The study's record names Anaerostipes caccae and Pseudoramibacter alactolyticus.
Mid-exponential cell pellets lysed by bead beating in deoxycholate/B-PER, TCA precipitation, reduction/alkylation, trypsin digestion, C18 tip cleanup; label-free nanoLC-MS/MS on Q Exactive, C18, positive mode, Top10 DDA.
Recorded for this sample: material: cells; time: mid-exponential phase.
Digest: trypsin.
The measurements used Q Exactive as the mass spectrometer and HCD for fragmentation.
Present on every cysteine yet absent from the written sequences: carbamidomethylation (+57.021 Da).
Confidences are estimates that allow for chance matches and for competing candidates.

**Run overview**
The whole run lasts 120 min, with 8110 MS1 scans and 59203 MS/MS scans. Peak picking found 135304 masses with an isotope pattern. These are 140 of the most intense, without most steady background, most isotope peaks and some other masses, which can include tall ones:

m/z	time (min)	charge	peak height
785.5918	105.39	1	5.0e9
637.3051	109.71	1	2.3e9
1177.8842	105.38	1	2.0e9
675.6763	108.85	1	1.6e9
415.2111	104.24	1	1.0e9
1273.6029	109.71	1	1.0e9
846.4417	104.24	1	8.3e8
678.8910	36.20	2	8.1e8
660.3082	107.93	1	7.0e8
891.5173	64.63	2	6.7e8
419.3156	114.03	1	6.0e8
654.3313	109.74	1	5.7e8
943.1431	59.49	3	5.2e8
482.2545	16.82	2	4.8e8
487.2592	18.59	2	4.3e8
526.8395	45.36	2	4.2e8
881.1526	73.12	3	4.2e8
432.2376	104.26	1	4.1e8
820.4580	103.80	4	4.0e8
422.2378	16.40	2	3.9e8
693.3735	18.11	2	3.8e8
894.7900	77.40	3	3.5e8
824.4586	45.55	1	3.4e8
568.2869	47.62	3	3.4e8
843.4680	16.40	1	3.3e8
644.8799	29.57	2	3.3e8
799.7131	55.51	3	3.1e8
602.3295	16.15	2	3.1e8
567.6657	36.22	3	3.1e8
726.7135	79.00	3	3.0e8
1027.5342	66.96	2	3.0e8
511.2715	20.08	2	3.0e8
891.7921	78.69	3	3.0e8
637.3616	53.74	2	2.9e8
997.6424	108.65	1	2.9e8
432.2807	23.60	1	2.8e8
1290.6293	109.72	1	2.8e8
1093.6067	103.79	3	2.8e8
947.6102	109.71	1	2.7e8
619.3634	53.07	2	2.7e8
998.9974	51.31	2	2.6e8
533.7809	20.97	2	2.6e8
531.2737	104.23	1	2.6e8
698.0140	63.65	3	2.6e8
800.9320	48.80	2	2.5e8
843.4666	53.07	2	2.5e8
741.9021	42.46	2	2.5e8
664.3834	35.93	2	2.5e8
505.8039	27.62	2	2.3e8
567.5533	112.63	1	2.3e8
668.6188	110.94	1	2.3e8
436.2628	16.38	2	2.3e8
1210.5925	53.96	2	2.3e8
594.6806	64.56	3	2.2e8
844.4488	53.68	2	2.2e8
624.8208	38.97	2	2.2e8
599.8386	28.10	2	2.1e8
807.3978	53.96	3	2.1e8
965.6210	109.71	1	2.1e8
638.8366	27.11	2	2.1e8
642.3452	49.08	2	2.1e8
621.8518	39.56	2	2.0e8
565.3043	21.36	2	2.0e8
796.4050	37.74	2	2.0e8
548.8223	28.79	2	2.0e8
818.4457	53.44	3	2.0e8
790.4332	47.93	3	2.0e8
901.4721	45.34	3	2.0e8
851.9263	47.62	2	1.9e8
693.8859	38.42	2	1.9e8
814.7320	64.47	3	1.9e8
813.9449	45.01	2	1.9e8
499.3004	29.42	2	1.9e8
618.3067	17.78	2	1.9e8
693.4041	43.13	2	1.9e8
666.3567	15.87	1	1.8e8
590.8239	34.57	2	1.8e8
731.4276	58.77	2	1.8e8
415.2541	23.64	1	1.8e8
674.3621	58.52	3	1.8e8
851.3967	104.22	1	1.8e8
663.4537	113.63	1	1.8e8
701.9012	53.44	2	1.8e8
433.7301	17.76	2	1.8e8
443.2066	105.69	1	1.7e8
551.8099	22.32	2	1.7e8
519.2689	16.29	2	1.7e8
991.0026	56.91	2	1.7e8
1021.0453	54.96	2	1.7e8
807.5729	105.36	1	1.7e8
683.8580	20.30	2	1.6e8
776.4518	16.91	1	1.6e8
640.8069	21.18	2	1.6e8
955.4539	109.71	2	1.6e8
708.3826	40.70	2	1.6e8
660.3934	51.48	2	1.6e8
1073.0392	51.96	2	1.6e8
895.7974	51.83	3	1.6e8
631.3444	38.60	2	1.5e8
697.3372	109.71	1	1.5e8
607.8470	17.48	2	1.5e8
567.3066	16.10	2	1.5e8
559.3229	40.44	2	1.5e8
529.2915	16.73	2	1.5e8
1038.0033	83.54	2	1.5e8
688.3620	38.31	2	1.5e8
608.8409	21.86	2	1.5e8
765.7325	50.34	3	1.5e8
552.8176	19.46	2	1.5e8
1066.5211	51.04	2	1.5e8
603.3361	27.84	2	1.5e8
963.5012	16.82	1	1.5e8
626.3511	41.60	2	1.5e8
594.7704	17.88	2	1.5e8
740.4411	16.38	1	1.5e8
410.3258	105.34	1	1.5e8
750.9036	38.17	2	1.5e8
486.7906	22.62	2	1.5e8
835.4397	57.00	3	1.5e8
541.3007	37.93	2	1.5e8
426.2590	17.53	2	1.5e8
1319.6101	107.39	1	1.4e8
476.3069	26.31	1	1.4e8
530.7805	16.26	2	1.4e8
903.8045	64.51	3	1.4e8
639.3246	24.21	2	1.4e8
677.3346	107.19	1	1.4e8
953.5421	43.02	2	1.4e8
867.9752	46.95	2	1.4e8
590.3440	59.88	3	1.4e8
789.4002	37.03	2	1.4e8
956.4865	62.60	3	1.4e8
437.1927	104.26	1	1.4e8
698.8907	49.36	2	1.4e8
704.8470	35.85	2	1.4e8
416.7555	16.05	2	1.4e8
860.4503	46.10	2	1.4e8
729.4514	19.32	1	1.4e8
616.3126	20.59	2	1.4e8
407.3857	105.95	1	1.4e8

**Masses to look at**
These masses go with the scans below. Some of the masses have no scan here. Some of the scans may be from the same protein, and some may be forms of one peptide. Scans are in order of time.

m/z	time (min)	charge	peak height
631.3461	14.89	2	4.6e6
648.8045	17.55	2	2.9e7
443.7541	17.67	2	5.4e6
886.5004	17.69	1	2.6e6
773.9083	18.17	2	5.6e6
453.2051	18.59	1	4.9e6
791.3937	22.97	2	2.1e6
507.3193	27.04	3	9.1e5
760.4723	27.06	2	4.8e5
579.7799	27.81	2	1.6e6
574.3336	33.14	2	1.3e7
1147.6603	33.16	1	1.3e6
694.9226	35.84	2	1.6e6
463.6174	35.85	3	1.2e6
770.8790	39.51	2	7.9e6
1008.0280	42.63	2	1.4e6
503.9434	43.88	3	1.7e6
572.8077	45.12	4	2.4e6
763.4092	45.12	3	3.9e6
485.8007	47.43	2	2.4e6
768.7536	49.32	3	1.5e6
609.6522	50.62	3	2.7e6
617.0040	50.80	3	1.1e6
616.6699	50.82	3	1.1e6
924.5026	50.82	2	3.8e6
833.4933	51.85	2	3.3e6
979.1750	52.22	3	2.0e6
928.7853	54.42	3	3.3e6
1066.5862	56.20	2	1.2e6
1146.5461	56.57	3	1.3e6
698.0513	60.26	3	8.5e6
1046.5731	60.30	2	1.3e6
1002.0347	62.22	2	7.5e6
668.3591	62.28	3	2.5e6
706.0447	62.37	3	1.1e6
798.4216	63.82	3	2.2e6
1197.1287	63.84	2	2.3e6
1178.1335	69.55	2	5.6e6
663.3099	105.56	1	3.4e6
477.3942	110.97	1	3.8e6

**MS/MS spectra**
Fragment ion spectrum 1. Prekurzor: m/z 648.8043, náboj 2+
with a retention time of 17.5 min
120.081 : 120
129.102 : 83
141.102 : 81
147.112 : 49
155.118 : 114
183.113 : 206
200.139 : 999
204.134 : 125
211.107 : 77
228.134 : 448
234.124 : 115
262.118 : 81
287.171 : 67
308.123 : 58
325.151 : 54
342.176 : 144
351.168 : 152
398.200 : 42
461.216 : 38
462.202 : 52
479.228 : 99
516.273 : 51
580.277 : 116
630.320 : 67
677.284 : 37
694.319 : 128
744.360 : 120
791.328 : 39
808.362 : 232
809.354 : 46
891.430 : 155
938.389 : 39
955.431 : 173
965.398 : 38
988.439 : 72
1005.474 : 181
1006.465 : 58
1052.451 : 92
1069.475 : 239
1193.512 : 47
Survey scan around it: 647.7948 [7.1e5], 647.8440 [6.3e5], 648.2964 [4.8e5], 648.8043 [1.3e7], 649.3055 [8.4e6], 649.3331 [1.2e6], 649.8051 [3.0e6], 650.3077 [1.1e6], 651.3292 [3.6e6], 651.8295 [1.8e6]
Peptide: NLNSYIGDMNR
Match confidence: weak
Explained peaks:
955.431  y8
1069.475  y9
228.134  b2
342.176  b3
938.389  y8-NH3
1052.451  y9-NH3
211.107  b2-NH3
325.151  b3-NH3
744.360  b7-H2O
200.139  a2

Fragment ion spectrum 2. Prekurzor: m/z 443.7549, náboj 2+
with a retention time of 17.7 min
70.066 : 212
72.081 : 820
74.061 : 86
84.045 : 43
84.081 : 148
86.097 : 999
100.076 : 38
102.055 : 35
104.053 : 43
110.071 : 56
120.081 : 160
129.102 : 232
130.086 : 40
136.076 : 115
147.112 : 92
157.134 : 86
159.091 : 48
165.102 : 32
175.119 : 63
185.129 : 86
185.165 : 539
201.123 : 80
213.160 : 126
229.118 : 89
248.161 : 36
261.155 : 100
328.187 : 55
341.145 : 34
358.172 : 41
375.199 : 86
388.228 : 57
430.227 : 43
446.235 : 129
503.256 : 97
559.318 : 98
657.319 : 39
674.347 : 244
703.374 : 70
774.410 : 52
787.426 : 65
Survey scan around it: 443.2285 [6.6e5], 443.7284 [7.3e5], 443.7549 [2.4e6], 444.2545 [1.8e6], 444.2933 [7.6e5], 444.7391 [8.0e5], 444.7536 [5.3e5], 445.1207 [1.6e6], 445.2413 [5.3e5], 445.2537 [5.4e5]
Peptide: VLDIANNK
Match confidence: very strong
Explained peaks:
147.112  y1
261.155  y2
375.199  y3
446.235  y4
559.318  y5
674.347  y6
787.426  y7
213.160  b2
328.187  b3
129.102  y1-H2O
130.086  y1-NH3
358.172  y3-NH3
657.319  y6-NH3
185.165  a2
157.134  internal IA-CO
185.129  internal IA
201.123  internal LD-CO
229.118  internal LD
72.081  immonium V
84.081  immonium K-NH3
86.097  immonium L/I

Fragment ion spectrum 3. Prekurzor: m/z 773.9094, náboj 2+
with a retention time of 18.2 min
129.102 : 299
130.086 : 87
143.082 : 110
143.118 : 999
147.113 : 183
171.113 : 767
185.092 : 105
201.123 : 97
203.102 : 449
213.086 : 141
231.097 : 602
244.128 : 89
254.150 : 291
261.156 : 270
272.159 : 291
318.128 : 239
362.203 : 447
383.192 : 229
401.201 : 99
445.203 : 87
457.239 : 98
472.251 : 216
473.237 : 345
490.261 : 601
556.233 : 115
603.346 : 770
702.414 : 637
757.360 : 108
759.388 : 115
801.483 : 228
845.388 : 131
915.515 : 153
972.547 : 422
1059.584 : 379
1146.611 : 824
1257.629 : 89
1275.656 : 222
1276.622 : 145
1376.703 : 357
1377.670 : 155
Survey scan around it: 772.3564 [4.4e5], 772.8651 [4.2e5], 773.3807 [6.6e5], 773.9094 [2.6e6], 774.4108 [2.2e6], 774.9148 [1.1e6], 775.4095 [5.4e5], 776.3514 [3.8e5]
Peptide: AVTESSGNVVIQTNK
Match confidence: very strong
Explained peaks:
147.113  y1
261.156  y2
362.203  y3
490.261  y4
603.346  y5
702.414  y6
801.483  y7
915.515  y8
972.547  y9
1059.584  y10
1146.611  y11
1275.656  y12
1376.703  y13
171.113  b2
272.159  b3
401.201  b4
129.102  y1-H2O
130.086  y1-NH3
244.128  y2-NH3
472.251  y4-H2O
473.237  y4-NH3
1257.629  y12-H2O
254.150  b3-H2O
383.192  b4-H2O
143.118  a2
201.123  internal VT
203.102  internal TE-CO
213.086  internal TE-H2O
231.097  internal TE
318.128  internal TES
457.239  internal IQTN

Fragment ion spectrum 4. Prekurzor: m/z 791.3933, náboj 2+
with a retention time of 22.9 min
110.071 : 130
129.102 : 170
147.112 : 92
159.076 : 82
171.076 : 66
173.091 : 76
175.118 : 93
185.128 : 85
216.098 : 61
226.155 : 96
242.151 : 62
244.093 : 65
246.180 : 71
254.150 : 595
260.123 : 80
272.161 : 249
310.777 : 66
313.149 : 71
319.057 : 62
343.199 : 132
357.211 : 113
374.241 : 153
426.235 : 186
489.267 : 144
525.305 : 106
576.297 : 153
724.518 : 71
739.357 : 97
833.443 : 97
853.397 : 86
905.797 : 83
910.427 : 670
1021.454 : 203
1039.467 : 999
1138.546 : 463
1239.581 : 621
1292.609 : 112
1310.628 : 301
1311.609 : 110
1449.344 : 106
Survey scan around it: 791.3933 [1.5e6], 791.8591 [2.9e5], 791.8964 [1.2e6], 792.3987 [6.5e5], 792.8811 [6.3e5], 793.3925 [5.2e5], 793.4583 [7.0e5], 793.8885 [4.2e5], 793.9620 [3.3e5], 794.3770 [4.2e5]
Peptide: GTIATVEGNYSDQVK
Match confidence: very strong
Explained peaks:
147.112  y1
246.180  y2
374.241  y3
489.267  y4
576.297  y5
739.357  y6
853.397  y7
910.427  y8
1039.467  y9
1138.546  y10
1239.581  y11
1310.628  y12
159.076  b2
272.161  b3
343.199  b4
129.102  y1-H2O
357.211  y3-NH3
1021.454  y9-H2O
1292.609  y12-H2O
254.150  b3-H2O
426.235  b5-H2O
525.305  b6-H2O
173.091  internal AT
185.128  internal IA
216.098  internal DQ-CO
244.093  internal DQ

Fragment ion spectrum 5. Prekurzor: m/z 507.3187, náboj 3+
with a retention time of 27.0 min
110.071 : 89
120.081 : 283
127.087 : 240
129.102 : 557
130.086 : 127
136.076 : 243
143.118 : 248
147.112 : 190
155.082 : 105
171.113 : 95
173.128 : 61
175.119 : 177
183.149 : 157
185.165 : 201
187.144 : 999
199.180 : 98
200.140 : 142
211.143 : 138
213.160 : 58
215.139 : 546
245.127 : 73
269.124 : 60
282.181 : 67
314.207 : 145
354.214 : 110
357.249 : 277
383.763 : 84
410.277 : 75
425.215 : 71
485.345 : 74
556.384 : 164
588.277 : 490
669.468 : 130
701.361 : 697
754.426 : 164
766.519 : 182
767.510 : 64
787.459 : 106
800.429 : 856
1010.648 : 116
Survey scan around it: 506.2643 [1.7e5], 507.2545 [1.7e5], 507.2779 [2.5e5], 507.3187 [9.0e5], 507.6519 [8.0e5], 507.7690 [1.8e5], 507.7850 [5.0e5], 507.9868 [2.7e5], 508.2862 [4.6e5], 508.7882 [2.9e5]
Peptide: GPNIKPFPLAKPLK
Match confidence: very strong
Explained peaks:
147.112  y1
357.249  y3
485.345  y4
556.384  y5
669.468  y6
766.519  y7
383.763  y7++
1010.648  y9
155.082  b2
269.124  b3
754.426  b7
129.102  y1-H2O
130.086  y1-NH3
127.087  a2
282.181  internal PLA
410.277  internal PLAK
120.081  immonium F

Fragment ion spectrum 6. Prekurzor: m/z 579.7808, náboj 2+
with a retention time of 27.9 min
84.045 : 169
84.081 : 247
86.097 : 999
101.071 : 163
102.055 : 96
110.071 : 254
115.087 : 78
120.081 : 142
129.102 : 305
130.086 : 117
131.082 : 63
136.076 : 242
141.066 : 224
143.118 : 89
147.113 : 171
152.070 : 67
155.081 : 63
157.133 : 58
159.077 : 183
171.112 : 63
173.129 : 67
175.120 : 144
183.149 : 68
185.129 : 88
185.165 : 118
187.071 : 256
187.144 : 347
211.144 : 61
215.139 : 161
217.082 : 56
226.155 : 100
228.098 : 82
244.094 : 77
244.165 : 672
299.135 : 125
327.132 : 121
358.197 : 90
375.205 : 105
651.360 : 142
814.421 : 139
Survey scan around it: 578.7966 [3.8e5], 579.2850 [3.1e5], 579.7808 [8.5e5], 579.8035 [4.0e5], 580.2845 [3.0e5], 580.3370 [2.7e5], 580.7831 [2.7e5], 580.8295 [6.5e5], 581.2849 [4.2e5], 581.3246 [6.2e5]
Peptide: ADGTYYLMPK
Match confidence: very strong
Explained peaks:
147.113  y1
244.165  y2
375.205  y3
651.360  y5
814.421  y6
187.071  b2
244.094  b3
129.102  y1-H2O
130.086  y1-NH3
226.155  y2-H2O
327.132  b4-H2O
159.077  a2
84.081  immonium K-NH3
86.097  immonium L/I
136.076  immonium Y

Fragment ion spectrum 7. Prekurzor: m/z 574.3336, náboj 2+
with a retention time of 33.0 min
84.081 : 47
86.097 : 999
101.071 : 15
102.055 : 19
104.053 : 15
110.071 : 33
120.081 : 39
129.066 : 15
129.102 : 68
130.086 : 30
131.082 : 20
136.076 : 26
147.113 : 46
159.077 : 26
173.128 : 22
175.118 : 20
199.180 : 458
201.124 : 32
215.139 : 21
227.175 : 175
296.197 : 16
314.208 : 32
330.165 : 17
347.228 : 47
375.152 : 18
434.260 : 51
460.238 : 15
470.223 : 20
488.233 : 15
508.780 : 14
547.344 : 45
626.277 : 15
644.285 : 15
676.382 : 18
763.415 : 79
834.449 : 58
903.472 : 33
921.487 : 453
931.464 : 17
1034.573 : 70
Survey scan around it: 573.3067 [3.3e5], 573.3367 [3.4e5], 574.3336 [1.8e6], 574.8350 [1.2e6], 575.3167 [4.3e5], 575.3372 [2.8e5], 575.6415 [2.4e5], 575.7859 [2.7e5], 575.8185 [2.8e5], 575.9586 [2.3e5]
Peptide: ILSASELSSLK
Match confidence: very strong
Explained peaks:
147.113  y1
347.228  y3
434.260  y4
547.344  y5
676.382  y6
763.415  y7
834.449  y8
921.487  y9
1034.573  y10
227.175  b2
314.208  b3
129.102  y1-H2O
130.086  y1-NH3
903.472  y9-H2O
508.780  y10-H2O++
296.197  b3-H2O
199.180  a2
131.082  internal SA-CO
159.077  internal SA
173.128  internal LS-CO
201.124  internal LS
330.165  internal SEL
375.152  internal SASE
84.081  immonium K-NH3
86.097  immonium L/I
102.055  immonium E

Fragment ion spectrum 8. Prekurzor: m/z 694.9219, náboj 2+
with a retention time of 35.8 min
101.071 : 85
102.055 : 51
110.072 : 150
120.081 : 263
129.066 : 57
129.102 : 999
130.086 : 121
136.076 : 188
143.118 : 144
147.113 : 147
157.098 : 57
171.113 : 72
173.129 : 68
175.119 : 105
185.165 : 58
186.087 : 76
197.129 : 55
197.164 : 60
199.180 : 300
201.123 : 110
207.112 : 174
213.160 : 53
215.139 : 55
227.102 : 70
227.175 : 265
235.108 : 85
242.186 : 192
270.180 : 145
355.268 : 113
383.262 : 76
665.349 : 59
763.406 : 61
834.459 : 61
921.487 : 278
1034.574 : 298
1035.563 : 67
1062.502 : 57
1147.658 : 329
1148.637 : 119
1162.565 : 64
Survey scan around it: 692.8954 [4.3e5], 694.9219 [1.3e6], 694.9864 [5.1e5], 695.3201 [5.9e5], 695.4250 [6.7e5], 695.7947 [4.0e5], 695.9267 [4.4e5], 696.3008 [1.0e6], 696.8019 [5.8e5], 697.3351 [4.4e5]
Against scan 7, the neutral mass is about 241.18 Da heavier. The peaks in common include that scan's y1, y8, y9 and y10.
Peptide: IKILSASELSSLK
Match confidence: very strong
Explained peaks:
147.113  y1
834.459  y8
921.487  y9
1034.574  y10
1147.658  y11
242.186  b2
355.268  b3
129.102  y1-H2O
130.086  y1-NH3
102.055  immonium E

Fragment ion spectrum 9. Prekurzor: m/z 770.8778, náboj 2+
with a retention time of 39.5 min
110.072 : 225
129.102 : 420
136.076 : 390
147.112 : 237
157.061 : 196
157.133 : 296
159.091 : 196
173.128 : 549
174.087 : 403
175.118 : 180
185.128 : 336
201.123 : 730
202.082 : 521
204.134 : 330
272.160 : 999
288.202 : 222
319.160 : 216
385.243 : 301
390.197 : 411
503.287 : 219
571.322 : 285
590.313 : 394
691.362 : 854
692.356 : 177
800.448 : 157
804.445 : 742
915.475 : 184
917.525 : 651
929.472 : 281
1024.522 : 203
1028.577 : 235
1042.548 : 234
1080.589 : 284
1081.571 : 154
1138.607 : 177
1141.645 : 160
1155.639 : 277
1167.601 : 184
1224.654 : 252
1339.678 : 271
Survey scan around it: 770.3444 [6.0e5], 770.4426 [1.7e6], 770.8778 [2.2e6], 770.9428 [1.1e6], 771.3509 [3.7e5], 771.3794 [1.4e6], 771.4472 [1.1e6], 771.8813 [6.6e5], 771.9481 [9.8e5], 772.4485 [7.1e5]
Peptide: NSDGSYLITSLADGK
Match confidence: very strong
Explained peaks:
147.112  y1
204.134  y2
319.160  y3
390.197  y4
503.287  y5
590.313  y6
691.362  y7
804.445  y8
917.525  y9
1080.589  y10
1224.654  y12
1339.678  y13
202.082  b2
129.102  y1-H2O
174.087  a2
157.133  internal LA-CO
173.128  internal SL-CO
185.128  internal LA
201.123  internal SL
272.160  internal SLA
136.076  immonium Y

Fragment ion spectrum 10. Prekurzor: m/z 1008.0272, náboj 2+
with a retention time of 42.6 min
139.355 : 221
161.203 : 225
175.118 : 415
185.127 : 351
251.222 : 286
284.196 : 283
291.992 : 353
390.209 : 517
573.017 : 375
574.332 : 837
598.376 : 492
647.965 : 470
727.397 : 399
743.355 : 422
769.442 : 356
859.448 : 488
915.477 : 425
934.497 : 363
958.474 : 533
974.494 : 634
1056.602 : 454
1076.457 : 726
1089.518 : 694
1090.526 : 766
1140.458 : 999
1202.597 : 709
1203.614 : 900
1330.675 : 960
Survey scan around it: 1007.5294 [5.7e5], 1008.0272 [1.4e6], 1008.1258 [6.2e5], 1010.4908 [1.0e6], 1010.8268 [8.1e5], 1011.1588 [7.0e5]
Peptide: IAVGDDLKIDDAVDAIGTGR via the M+1 peak
Match confidence: very strong
Explained peaks:
175.118  y1
390.209  y4
574.332  y6
859.448  y9
974.494  y10
1089.518  y11
1202.597  y12
1330.675  y13
915.477  y18++
185.127  b2
284.196  b3
1090.526  y11 13C

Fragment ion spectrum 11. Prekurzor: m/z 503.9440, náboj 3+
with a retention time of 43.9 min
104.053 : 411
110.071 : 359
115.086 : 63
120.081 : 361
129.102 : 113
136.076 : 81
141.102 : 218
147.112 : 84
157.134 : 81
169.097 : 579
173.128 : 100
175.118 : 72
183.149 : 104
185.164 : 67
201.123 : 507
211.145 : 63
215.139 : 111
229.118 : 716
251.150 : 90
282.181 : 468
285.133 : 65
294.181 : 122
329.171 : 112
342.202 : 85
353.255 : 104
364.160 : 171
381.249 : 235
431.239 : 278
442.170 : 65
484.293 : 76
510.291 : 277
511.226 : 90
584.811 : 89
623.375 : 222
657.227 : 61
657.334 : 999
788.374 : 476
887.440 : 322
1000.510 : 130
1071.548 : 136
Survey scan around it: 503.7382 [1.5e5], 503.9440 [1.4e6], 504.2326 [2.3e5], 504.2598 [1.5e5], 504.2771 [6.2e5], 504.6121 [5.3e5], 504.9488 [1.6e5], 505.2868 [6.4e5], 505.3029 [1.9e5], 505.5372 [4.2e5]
Peptide: VELPAIVMPEHFK
Match confidence: very strong
Explained peaks:
147.112  y1
294.181  y2
431.239  y3
657.334  y5
329.171  y5++
788.374  y6
887.440  y7
584.811  y10++
229.118  b2
342.202  b3
510.291  b5
623.375  b6
129.102  y1-H2O
201.123  a2
141.102  internal PA-CO
169.097  internal PA
183.149  internal LP-CO
211.145  internal LP
282.181  internal LPA
285.133  internal HF
364.160  internal PEH
381.249  internal PAIV
511.226  internal PEHF
104.053  immonium M
110.071  immonium H
120.081  immonium F

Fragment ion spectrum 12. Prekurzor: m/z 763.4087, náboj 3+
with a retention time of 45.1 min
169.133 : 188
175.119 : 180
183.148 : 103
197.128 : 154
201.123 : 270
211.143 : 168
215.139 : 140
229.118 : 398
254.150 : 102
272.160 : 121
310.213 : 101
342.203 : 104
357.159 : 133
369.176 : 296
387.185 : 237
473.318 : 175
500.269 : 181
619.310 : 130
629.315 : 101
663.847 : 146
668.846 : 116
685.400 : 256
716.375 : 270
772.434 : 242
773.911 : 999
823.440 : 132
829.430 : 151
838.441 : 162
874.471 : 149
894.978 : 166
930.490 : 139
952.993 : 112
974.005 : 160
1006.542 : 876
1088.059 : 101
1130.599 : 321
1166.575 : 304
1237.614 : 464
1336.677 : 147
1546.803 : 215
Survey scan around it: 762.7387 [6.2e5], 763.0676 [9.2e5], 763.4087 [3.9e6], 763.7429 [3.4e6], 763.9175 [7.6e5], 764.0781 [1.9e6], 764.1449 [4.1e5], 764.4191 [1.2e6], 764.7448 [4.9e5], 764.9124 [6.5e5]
Peptide: IDLSALEPLVACPHSPDAVKR
Match confidence: very strong
Explained peaks:
175.119  y1
473.318  y4
685.400  y6
772.434  y7
1006.542  y9
1166.575  y10
1237.614  y11
619.310  y11++
1336.677  y12
668.846  y12++
1546.803  y14
773.911  y14++
838.441  y15++
894.978  y16++
930.490  y17++
974.005  y18++
1088.059  y20++
229.118  b2
342.203  b3
500.269  b5
716.375  y13-H2O++
829.430  y15-H2O++
201.123  a2
183.148  internal PL-CO
211.143  internal PL
254.150  internal LSA-H2O
272.160  internal LSA
310.213  internal PLV
387.185  internal DLSA

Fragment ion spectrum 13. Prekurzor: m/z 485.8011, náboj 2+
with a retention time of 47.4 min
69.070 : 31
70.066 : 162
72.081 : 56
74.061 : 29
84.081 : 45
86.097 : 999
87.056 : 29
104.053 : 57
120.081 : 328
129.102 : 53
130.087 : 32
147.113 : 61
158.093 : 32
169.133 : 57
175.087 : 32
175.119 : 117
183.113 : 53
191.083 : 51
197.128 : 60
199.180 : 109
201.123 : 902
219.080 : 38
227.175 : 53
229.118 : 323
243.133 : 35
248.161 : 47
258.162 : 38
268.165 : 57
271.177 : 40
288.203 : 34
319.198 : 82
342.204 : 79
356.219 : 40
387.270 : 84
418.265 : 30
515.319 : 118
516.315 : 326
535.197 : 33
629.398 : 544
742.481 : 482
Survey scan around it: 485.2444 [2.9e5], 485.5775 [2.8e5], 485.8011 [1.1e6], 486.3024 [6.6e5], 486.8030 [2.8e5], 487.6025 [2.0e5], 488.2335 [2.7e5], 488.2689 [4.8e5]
Peptide: DIILEVLR
Match confidence: very strong
Explained peaks:
175.119  y1
288.203  y2
387.270  y3
516.315  y4
629.398  y5
742.481  y6
229.118  b2
342.204  b3
158.093  y1-NH3
271.177  y2-NH3
201.123  a2
199.180  internal II-CO
227.175  internal II
243.133  internal LE
356.219  internal ILE
72.081  immonium V
86.097  immonium L/I

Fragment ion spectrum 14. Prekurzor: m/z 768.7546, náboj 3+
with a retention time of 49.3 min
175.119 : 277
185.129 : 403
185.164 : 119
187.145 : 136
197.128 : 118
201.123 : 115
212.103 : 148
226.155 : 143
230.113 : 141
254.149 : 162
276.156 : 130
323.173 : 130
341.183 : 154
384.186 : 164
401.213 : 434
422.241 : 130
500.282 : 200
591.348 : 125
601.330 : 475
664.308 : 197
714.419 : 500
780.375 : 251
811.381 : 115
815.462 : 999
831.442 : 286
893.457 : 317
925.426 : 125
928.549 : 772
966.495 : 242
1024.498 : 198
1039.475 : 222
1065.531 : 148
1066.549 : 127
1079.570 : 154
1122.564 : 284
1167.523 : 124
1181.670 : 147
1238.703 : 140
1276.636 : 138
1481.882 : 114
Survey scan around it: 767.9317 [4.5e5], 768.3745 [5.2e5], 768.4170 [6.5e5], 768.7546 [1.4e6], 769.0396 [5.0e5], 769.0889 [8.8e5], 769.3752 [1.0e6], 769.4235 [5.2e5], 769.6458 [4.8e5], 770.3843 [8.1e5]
Peptide: GGVNKVFEYAGPGVLTLTVPER via the M+1 peak
Match confidence: very strong
Explained peaks:
175.119  y1
401.213  y3
500.282  y4
601.330  y5
714.419  y6
815.462  y7
928.549  y8
1181.670  y11
591.348  y11++
1238.703  y12
831.442  b8
1065.531  b10
1122.564  b11
1276.636  b13
384.186  y3-NH3
197.128  internal VP
201.123  internal TV
212.103  internal GPG
254.149  internal PGV

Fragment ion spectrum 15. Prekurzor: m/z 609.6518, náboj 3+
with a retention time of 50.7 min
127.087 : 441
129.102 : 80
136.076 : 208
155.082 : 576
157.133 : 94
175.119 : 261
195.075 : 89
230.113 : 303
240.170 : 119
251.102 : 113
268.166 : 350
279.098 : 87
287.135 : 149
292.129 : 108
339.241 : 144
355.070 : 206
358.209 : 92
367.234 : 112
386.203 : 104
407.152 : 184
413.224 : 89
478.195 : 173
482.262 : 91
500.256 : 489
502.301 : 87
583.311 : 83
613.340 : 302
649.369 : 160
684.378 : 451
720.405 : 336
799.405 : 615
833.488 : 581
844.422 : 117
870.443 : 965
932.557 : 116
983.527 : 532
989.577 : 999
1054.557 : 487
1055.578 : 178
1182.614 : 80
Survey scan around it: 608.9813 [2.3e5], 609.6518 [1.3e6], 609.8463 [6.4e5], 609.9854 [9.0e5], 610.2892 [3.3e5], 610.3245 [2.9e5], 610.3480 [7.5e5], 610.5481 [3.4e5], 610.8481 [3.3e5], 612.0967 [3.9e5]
Peptide: GPLVDYQALADALSTHR
Match confidence: very strong
Explained peaks:
175.119  y1
413.224  y3
500.256  y4
613.340  y5
684.378  y6
799.405  y7
870.443  y8
983.527  y9
1054.557  y10
1182.614  y11
155.082  b2
268.166  b3
367.234  b4
482.262  b5
844.422  b8
127.087  a2
240.170  a3
339.241  a4
251.102  internal DY-CO
279.098  internal DY
292.129  internal YQ
478.195  internal DYQA
136.076  immonium Y

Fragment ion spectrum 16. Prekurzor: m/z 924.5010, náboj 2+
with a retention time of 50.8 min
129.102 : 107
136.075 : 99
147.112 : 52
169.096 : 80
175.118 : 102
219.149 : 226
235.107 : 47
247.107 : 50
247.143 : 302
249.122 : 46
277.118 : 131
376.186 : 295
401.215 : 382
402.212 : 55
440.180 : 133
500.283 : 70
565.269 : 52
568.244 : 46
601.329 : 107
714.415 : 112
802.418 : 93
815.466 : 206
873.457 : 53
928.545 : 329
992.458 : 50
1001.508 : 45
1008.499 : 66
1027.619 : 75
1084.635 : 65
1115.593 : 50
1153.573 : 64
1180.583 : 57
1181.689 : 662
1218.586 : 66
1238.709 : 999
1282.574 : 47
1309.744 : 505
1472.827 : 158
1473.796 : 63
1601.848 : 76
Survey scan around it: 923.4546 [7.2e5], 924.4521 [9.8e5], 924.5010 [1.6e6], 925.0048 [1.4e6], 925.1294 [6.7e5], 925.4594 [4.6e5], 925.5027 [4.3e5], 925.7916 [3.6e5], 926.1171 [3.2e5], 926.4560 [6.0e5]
Peptide: VFEYAGPGVLTLTVPER
Match confidence: very strong
Explained peaks:
175.118  y1
401.215  y3
500.283  y4
601.329  y5
714.415  y6
815.466  y7
928.545  y8
1027.619  y9
1084.635  y10
1181.689  y11
1238.709  y12
1309.744  y13
1601.848  y15
247.143  b2
376.186  b3
219.149  a2
235.107  internal YA
249.122  internal FE-CO
277.118  internal FE
440.180  internal FEY
136.075  immonium Y

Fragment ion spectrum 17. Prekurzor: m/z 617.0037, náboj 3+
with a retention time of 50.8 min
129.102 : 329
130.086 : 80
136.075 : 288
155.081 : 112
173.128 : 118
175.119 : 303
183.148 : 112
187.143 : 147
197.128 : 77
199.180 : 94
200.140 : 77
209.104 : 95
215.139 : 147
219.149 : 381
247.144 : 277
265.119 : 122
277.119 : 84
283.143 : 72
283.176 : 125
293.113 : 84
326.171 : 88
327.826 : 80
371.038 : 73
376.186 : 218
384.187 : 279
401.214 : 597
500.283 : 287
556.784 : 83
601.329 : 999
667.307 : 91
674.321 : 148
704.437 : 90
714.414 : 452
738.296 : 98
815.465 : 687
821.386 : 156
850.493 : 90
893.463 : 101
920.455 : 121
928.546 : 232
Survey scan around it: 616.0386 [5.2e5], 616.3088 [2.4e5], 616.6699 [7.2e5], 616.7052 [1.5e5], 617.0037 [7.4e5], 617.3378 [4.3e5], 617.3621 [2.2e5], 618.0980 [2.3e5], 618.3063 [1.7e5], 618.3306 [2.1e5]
Peptide: VFEYAGPGVLTLTVPER via the M+1 peak
Match confidence: very strong
Explained peaks:
175.119  y1
401.214  y3
500.283  y4
601.329  y5
714.414  y6
815.465  y7
928.546  y8
247.144  b2
376.186  b3
667.307  b6
821.386  b8
920.455  b9
384.187  y3-NH3
219.149  a2
155.081  internal GP
187.143  internal LT-CO
197.128  internal VP
215.139  internal LT
265.119  internal EY-CO
277.119  internal FE
293.113  internal EY
326.171  internal VPE
136.075  immonium Y

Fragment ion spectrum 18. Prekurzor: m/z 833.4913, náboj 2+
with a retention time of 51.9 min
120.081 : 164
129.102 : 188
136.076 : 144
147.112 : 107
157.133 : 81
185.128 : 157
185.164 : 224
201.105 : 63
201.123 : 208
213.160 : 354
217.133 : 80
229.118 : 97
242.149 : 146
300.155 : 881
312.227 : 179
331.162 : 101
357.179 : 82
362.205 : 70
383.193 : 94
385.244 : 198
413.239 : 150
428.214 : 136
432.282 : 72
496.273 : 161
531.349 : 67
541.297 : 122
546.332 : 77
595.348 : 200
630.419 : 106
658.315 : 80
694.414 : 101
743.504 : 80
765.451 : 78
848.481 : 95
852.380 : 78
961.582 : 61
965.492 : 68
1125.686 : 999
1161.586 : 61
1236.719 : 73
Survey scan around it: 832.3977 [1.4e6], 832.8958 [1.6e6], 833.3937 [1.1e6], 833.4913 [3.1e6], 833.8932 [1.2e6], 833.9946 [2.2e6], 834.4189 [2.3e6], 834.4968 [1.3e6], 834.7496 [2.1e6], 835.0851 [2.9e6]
Peptide: LADLQPDAVIVVATIK
Match confidence: very strong
Explained peaks:
147.112  y1
432.282  y4
531.349  y5
630.419  y6
743.504  y7
1125.686  y11
185.128  b2
300.155  b3
413.239  b4
541.297  b5
129.102  y1-H2O
1236.719  y12-NH3
157.133  a2
385.244  a4
185.164  internal VI-CO
201.123  internal DL-CO
213.160  internal VI
229.118  internal DL
242.149  internal LQ
312.227  internal VIV
357.179  internal DLQ
383.193  internal PDAV
428.214  internal ADLQ
496.273  internal PDAVI
595.348  internal PDAVIV

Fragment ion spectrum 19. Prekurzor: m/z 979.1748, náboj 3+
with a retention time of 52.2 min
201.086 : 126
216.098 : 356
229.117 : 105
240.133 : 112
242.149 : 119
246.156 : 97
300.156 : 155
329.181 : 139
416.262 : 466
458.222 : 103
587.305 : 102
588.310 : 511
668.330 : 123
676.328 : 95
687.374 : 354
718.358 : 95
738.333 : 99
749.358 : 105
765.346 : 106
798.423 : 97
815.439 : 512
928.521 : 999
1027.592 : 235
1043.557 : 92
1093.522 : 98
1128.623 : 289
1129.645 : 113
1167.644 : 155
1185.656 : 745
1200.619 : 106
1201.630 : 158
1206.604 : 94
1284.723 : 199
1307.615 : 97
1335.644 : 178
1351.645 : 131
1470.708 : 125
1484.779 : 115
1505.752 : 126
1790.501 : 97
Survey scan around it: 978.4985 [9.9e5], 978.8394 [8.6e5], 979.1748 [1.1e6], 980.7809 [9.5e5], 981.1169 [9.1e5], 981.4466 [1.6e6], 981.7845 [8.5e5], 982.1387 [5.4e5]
Peptide: TGGLHTLDGNQAVAYSRIRYTAGGDLAR via the M+2 peak
Match confidence: weak
Explained peaks:
246.156  y2
588.310  y6
216.098  b3
329.181  b4
1335.644  b14
668.330  b14++

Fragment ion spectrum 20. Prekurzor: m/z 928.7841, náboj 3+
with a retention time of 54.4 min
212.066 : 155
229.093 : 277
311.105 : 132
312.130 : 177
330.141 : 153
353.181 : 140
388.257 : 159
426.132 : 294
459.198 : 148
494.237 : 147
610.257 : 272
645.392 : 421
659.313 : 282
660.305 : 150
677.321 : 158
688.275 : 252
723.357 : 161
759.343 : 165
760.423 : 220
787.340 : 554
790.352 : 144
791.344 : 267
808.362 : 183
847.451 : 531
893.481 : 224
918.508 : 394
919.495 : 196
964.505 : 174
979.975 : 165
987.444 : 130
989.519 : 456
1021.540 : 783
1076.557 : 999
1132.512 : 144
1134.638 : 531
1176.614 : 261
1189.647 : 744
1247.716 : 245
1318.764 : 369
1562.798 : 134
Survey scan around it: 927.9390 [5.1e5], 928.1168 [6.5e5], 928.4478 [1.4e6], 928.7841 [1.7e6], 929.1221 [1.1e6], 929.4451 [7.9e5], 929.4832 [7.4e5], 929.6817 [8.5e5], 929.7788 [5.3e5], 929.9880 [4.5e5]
Peptide: NNTFSLMPASSACNVLSAASDGTVQIK via the M+1 peak
Match confidence: strong
Explained peaks:
388.257  y3
645.392  y6
760.423  y7
847.451  y8
989.519  y10
1076.557  y11
1189.647  y12
1562.798  y15
229.093  b2
330.141  b3
677.321  b6
808.362  b7
979.975  y20-NH3++
212.066  b2-NH3
312.130  b3-H2O
459.198  b4-H2O
659.313  b6-H2O
660.305  b6-NH3
790.352  b7-H2O
791.344  b7-NH3
1132.512  b11-H2O

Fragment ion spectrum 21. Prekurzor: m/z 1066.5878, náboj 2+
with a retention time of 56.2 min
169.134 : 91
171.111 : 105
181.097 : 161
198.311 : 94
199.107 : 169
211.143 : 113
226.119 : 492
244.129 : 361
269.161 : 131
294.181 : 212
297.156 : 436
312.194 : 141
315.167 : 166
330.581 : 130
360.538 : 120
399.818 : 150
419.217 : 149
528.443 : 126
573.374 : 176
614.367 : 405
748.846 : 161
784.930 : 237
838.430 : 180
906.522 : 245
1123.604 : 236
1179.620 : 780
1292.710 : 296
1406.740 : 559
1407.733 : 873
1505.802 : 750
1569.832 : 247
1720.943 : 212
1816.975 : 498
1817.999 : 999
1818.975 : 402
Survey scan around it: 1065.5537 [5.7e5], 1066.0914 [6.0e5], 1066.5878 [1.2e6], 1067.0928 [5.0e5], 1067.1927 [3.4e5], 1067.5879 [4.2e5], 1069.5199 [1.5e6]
Peptide: AATAPTLVNLGTDFWGQIKK via the M+1 peak
Match confidence: strong
Explained peaks:
573.374  y5
906.522  y7
1179.620  y10
1292.710  y11
1406.740  y12
1505.802  y13
1816.975  y16
244.129  b3
315.167  b4
226.119  b3-H2O
297.156  b4-H2O
171.111  internal LG
181.097  internal PT-H2O
199.107  internal PT
294.181  internal PTL-H2O
312.194  internal PTL
1407.733  y12 13C

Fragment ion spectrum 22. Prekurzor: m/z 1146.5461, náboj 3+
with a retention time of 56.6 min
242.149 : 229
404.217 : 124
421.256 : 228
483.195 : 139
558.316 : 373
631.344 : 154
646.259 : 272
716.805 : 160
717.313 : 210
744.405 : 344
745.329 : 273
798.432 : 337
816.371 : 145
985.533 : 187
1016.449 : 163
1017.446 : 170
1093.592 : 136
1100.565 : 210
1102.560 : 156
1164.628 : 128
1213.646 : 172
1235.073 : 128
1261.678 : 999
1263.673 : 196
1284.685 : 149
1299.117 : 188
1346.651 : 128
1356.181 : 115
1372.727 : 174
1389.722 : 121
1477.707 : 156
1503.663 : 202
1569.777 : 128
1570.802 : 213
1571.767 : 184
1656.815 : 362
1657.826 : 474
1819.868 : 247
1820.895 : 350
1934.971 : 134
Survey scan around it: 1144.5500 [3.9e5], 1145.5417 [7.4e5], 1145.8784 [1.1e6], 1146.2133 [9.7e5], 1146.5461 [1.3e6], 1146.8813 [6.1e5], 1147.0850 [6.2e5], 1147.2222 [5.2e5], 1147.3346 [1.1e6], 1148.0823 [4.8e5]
Peptide: NSGSHYVAAESSGNAALYSGNN(+0.98)ALDQLWHFVR via the M+1 peak
Match confidence: weak
Also possible: NSGSHYVAAESSGNAALYSGNNALDQLWHFVR via the M+2 peak [very weak]; NSGSHYVAAESSGNAALYSGN(+0.98)NALDQLWHFVR via the M+1 peak [very weak]
Explained peaks (top candidate):
421.256  y3
558.316  y4
744.405  y5
985.533  y7
1100.565  y8
1213.646  y9
1284.685  y10
1570.802  y13
1657.826  y14
1820.895  y15
1346.651  y25++
1477.707  y27++
483.195  b5
646.259  b6
745.329  b7
816.371  b8
1016.449  b10
716.805  b15++
1503.663  b16
242.149  internal QL
1017.446  b10 13C

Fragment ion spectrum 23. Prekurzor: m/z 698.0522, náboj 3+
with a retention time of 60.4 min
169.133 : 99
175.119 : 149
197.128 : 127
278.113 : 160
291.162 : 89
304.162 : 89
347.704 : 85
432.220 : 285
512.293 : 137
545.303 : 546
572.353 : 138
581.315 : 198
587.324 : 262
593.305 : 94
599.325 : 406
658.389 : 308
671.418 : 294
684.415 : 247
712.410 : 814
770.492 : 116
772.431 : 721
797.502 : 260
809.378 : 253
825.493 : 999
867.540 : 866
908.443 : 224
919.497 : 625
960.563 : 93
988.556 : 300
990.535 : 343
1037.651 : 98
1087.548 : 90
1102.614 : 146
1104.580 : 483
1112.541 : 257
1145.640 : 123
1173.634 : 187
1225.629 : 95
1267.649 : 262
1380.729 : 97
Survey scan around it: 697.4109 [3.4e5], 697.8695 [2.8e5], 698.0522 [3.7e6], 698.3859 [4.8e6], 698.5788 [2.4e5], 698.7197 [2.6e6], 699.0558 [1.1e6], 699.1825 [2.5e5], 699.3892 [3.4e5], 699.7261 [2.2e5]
Peptide: HVENITDVFGLPVVVAINR
Match confidence: strong
Explained peaks:
175.119  y1
572.353  y5
671.418  y6
770.492  y7
867.540  y8
1037.651  y10
593.305  b5
809.378  b7
908.443  b8
1112.541  b10
1225.629  b11
919.497  y17-H2O++

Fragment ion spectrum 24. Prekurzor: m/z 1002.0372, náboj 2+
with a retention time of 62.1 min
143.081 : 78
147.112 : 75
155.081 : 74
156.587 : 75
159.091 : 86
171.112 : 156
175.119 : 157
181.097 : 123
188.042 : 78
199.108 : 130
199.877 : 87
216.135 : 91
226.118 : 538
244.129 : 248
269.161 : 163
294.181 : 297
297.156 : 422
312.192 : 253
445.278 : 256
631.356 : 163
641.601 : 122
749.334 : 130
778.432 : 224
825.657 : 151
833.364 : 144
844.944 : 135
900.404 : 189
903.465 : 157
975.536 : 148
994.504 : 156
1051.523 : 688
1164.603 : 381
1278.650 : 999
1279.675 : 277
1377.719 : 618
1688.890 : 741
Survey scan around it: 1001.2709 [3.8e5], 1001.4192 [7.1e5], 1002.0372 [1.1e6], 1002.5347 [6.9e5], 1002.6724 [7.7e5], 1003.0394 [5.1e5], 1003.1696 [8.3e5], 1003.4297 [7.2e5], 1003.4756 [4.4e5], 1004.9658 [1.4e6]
Peptide: AATAPTLVNLGTDFWGQIK
Match confidence: very strong
Explained peaks:
147.112  y1
445.278  y4
631.356  y5
778.432  y6
994.504  y8
1051.523  y9
1164.603  y10
1278.650  y11
1377.719  y12
1688.890  y15
844.944  y15++
143.081  b2
244.129  b3
226.118  b3-H2O
297.156  b4-H2O
216.135  a3
171.112  internal LG
181.097  internal PT-H2O
199.108  internal PT
294.181  internal PTL-H2O
312.192  internal PTL
159.091  immonium W

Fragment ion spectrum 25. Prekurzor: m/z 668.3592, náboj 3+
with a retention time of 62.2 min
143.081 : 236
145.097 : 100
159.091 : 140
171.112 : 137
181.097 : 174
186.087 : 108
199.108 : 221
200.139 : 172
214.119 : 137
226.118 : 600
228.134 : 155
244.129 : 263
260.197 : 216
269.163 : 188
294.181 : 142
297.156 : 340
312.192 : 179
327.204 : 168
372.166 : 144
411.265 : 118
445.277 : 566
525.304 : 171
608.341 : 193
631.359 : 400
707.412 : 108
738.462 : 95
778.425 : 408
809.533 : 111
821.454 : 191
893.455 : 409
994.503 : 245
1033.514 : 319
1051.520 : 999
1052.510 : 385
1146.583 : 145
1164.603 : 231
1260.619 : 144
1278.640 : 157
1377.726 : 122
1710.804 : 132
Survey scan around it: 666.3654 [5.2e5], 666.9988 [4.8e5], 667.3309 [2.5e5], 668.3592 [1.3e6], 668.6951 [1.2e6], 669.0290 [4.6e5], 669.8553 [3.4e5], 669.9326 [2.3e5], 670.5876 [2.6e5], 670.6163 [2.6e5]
The same neutral mass as scan 24, in a different charge state and at about the same time. The peaks in common include that scan's y4, y5, y6, y8, y9, y10, y11 and y12.
Peptide: AATAPTLVNLGTDFWGQIK
Match confidence: very strong
Explained peaks:
260.197  y2
445.277  y4
631.359  y5
778.425  y6
893.455  y7
994.503  y8
1051.520  y9
1164.603  y10
1278.640  y11
1377.726  y12
143.081  b2
244.129  b3
1033.514  y9-H2O
1146.583  y10-H2O
1260.619  y11-H2O
226.118  b3-H2O
297.156  b4-H2O
608.341  b7-H2O
707.412  b8-H2O
821.454  b9-H2O
171.112  internal LG
181.097  internal PT-H2O
186.087  internal GQ
199.108  internal PT
200.139  internal NL-CO
214.119  internal VN
228.134  internal NL
294.181  internal PTL-H2O
312.192  internal PTL
327.204  internal LVN
372.166  internal WGQ
525.304  internal PTLVN
159.091  immonium W

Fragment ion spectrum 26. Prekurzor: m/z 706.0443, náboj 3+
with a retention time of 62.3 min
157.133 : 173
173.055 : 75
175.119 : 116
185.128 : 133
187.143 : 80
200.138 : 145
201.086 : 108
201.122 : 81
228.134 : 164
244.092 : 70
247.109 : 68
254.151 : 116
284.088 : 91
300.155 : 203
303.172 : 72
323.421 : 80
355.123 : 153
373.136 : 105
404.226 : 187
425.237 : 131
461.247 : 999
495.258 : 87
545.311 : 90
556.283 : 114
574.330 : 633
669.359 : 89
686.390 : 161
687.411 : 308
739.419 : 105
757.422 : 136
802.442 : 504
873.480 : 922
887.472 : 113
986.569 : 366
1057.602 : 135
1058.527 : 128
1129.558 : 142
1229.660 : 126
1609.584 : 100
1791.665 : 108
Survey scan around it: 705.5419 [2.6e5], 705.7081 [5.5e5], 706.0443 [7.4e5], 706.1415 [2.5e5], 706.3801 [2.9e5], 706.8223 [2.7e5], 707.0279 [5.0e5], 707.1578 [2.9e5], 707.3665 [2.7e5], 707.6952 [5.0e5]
Peptide: QVLTMLAEN(+0.98)GALADILGTGAR via the M+1 peak
Match confidence: strong
Explained peaks:
175.119  y1
303.172  y3
404.226  y4
461.247  y5
574.330  y6
687.411  y7
802.442  y8
873.480  y9
986.569  y10
1057.602  y11
1229.660  y13
228.134  b2
686.390  b6
757.422  b7
1058.527  b10
1129.558  b11
425.237  b4-NH3
556.283  b5-NH3
669.359  b6-NH3
739.419  b7-H2O
200.138  a2
157.133  internal LA-CO
173.055  internal N(+0.98)G
185.128  internal LA
201.086  internal AE
244.092  internal N(+0.98)GA
300.155  internal LAD
373.136  internal AEN(+0.98)G

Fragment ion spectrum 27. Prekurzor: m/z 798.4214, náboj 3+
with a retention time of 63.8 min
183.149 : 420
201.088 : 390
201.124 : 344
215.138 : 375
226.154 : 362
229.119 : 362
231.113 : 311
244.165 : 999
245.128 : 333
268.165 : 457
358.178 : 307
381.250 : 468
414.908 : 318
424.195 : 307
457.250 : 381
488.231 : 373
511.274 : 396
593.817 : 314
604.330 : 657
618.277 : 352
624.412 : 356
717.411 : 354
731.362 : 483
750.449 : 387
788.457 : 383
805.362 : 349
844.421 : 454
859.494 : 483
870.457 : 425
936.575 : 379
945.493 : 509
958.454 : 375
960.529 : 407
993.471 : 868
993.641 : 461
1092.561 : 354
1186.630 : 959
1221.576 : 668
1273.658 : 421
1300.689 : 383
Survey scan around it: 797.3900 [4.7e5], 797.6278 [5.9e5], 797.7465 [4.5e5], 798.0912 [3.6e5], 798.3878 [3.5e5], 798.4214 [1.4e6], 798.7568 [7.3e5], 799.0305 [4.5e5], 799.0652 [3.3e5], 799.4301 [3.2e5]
Peptide: SGTVSADIYLLSPETAAISAIEGK
Match confidence: strong
Explained peaks:
604.330  y6
717.411  y7
788.457  y8
859.494  y9
960.529  y10
1186.630  y12
593.817  y12++
1273.658  y13
618.277  b7
731.362  b8

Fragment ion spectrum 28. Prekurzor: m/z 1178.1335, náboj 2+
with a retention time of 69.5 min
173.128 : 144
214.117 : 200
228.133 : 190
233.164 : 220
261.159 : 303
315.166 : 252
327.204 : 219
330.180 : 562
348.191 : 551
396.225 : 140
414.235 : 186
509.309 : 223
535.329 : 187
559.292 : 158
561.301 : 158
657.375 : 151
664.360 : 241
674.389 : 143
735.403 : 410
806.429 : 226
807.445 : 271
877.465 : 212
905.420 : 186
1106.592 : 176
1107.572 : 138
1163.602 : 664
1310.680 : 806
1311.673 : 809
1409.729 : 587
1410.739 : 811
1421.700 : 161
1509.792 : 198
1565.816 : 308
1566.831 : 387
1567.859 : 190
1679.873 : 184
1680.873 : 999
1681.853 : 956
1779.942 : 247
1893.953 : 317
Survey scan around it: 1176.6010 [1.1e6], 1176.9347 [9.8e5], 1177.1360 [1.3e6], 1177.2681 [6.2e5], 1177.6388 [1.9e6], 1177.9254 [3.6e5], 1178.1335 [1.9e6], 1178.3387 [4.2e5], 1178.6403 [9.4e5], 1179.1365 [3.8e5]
Peptide: no reliable match

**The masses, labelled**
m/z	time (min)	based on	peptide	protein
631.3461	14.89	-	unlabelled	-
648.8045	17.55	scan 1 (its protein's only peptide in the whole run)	NLNSYIGDMNR (only a guess)	Cell envelope-like function transcriptional attenuator common domain protein (B0M9J3), if the peptide is right (rests on one peptide)
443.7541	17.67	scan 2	VLDIANNK	Ricin-type beta-trefoil lectin domain protein (E6MEY8)
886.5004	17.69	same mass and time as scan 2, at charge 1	VLDIANNK	Ricin-type beta-trefoil lectin domain protein (E6MEY8)
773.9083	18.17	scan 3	AVTESSGNVVIQTNK	Ricin-type beta-trefoil lectin domain protein (E6MEY8)
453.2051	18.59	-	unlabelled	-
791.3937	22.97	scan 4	GTIATVEGNYSDQVK	Ricin-type beta-trefoil lectin domain protein (E6MEY8)
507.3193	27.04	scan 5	GPNIKPFPLAKPLK	Putative aconitate hydratase (E6MEA8)
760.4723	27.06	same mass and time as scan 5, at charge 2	GPNIKPFPLAKPLK	Putative aconitate hydratase (E6MEA8)
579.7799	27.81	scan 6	ADGTYYLMPK	Ricin-type beta-trefoil lectin domain protein (E6MEY8)
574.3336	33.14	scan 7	ILSASELSSLK	Ricin-type beta-trefoil lectin domain protein (E6MEY8)
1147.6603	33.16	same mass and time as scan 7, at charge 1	ILSASELSSLK	Ricin-type beta-trefoil lectin domain protein (E6MEY8)
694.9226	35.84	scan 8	IKILSASELSSLK	Ricin-type beta-trefoil lectin domain protein (E6MEY8)
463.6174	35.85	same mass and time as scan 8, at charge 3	IKILSASELSSLK	Ricin-type beta-trefoil lectin domain protein (E6MEY8)
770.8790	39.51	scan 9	NSDGSYLITSLADGK	Ricin-type beta-trefoil lectin domain protein (E6MEY8)
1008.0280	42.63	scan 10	IAVGDDLKIDDAVDAIGTGR via the M+1 peak	Putative aconitate hydratase (E6MEA8)
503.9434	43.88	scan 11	VELPAIVMPEHFK	Putative aconitate hydratase (E6MEA8)
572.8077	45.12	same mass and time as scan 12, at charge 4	IDLSALEPLVACPHSPDAVKR	Putative aconitate hydratase (E6MEA8)
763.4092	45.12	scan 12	IDLSALEPLVACPHSPDAVKR	Putative aconitate hydratase (E6MEA8)
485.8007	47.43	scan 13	DIILEVLR	Putative aconitate hydratase (E6MEA8)
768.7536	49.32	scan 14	GGVNKVFEYAGPGVLTLTVPER via the M+1 peak	Putative aconitate hydratase (E6MEA8)
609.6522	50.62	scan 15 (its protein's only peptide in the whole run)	GPLVDYQALADALSTHR	pdxB (rests on one peptide)
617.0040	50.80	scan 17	VFEYAGPGVLTLTVPER via the M+1 peak	Putative aconitate hydratase (E6MEA8)
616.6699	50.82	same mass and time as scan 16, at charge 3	VFEYAGPGVLTLTVPER	Putative aconitate hydratase (E6MEA8)
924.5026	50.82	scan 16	VFEYAGPGVLTLTVPER	Putative aconitate hydratase (E6MEA8)
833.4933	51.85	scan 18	LADLQPDAVIVVATIK	fhs
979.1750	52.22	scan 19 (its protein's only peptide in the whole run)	TGGLHTLDGNQAVAYSRIRYTAGGDLAR via the M+2 peak (uncertain)	Cell envelope-like function transcriptional attenuator common domain protein (B0M9J3), if the peptide is right (rests on one peptide)
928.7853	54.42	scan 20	NNTFSLMPASSACNVLSAASDGTVQIK via the M+1 peak	Ricin-type beta-trefoil lectin domain protein (E6MEY8)
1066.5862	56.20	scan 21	AATAPTLVNLGTDFWGQIKK via the M+1 peak	Ricin-type beta-trefoil lectin domain protein (E6MEY8)
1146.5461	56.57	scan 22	NSGSHYVAAESSGNAALYSGNN(+0.98)ALDQLWHFVR via the M+1 peak (uncertain)	Ricin-type beta-trefoil lectin domain protein (E6MEY8)
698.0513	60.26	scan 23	HVENITDVFGLPVVVAINR	fhs
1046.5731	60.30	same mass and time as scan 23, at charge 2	HVENITDVFGLPVVVAINR	fhs
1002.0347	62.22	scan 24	AATAPTLVNLGTDFWGQIK	Ricin-type beta-trefoil lectin domain protein (E6MEY8)
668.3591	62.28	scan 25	AATAPTLVNLGTDFWGQIK	Ricin-type beta-trefoil lectin domain protein (E6MEY8)
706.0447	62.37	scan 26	QVLTMLAEN(+0.98)GALADILGTGAR via the M+1 peak	Putative aconitate hydratase (E6MEA8)
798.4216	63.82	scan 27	SGTVSADIYLLSPETAAISAIEGK	Putative aconitate hydratase (E6MEA8)
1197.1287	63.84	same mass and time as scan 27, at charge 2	SGTVSADIYLLSPETAAISAIEGK	Putative aconitate hydratase (E6MEA8)
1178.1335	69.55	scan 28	unlabelled	-
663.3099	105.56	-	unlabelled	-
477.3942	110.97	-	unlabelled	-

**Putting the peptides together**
- Scans 2, 3, 4, 6, 7, 8, 9, 20, 21, 22, 24 and 25: 11 peptides of Ricin-type beta-trefoil lectin domain protein (HMP0721_0571, E6MEY8). These scans cover residues 129-155, 167-179, 243-294, 343-352, 358-365, 416-430, 442-456 and 668-682 of its 701 residues.
- Scans 5, 10, 11, 12, 13, 14, 16, 17, 26 and 27: 9 peptides of Putative aconitate hydratase (HMP0721_0341, E6MEA8). These scans cover residues 173-180, 186-207, 260-280, 331-351, 385-408, 416-428, 449-462 and 582-601 of its 642 residues.
- Scans 18 and 23: 2 peptides of Formate--tetrahydrofolate ligase (fhs, E6MEB0). These scans cover residues 319-334 and 365-383 of its 561 residues.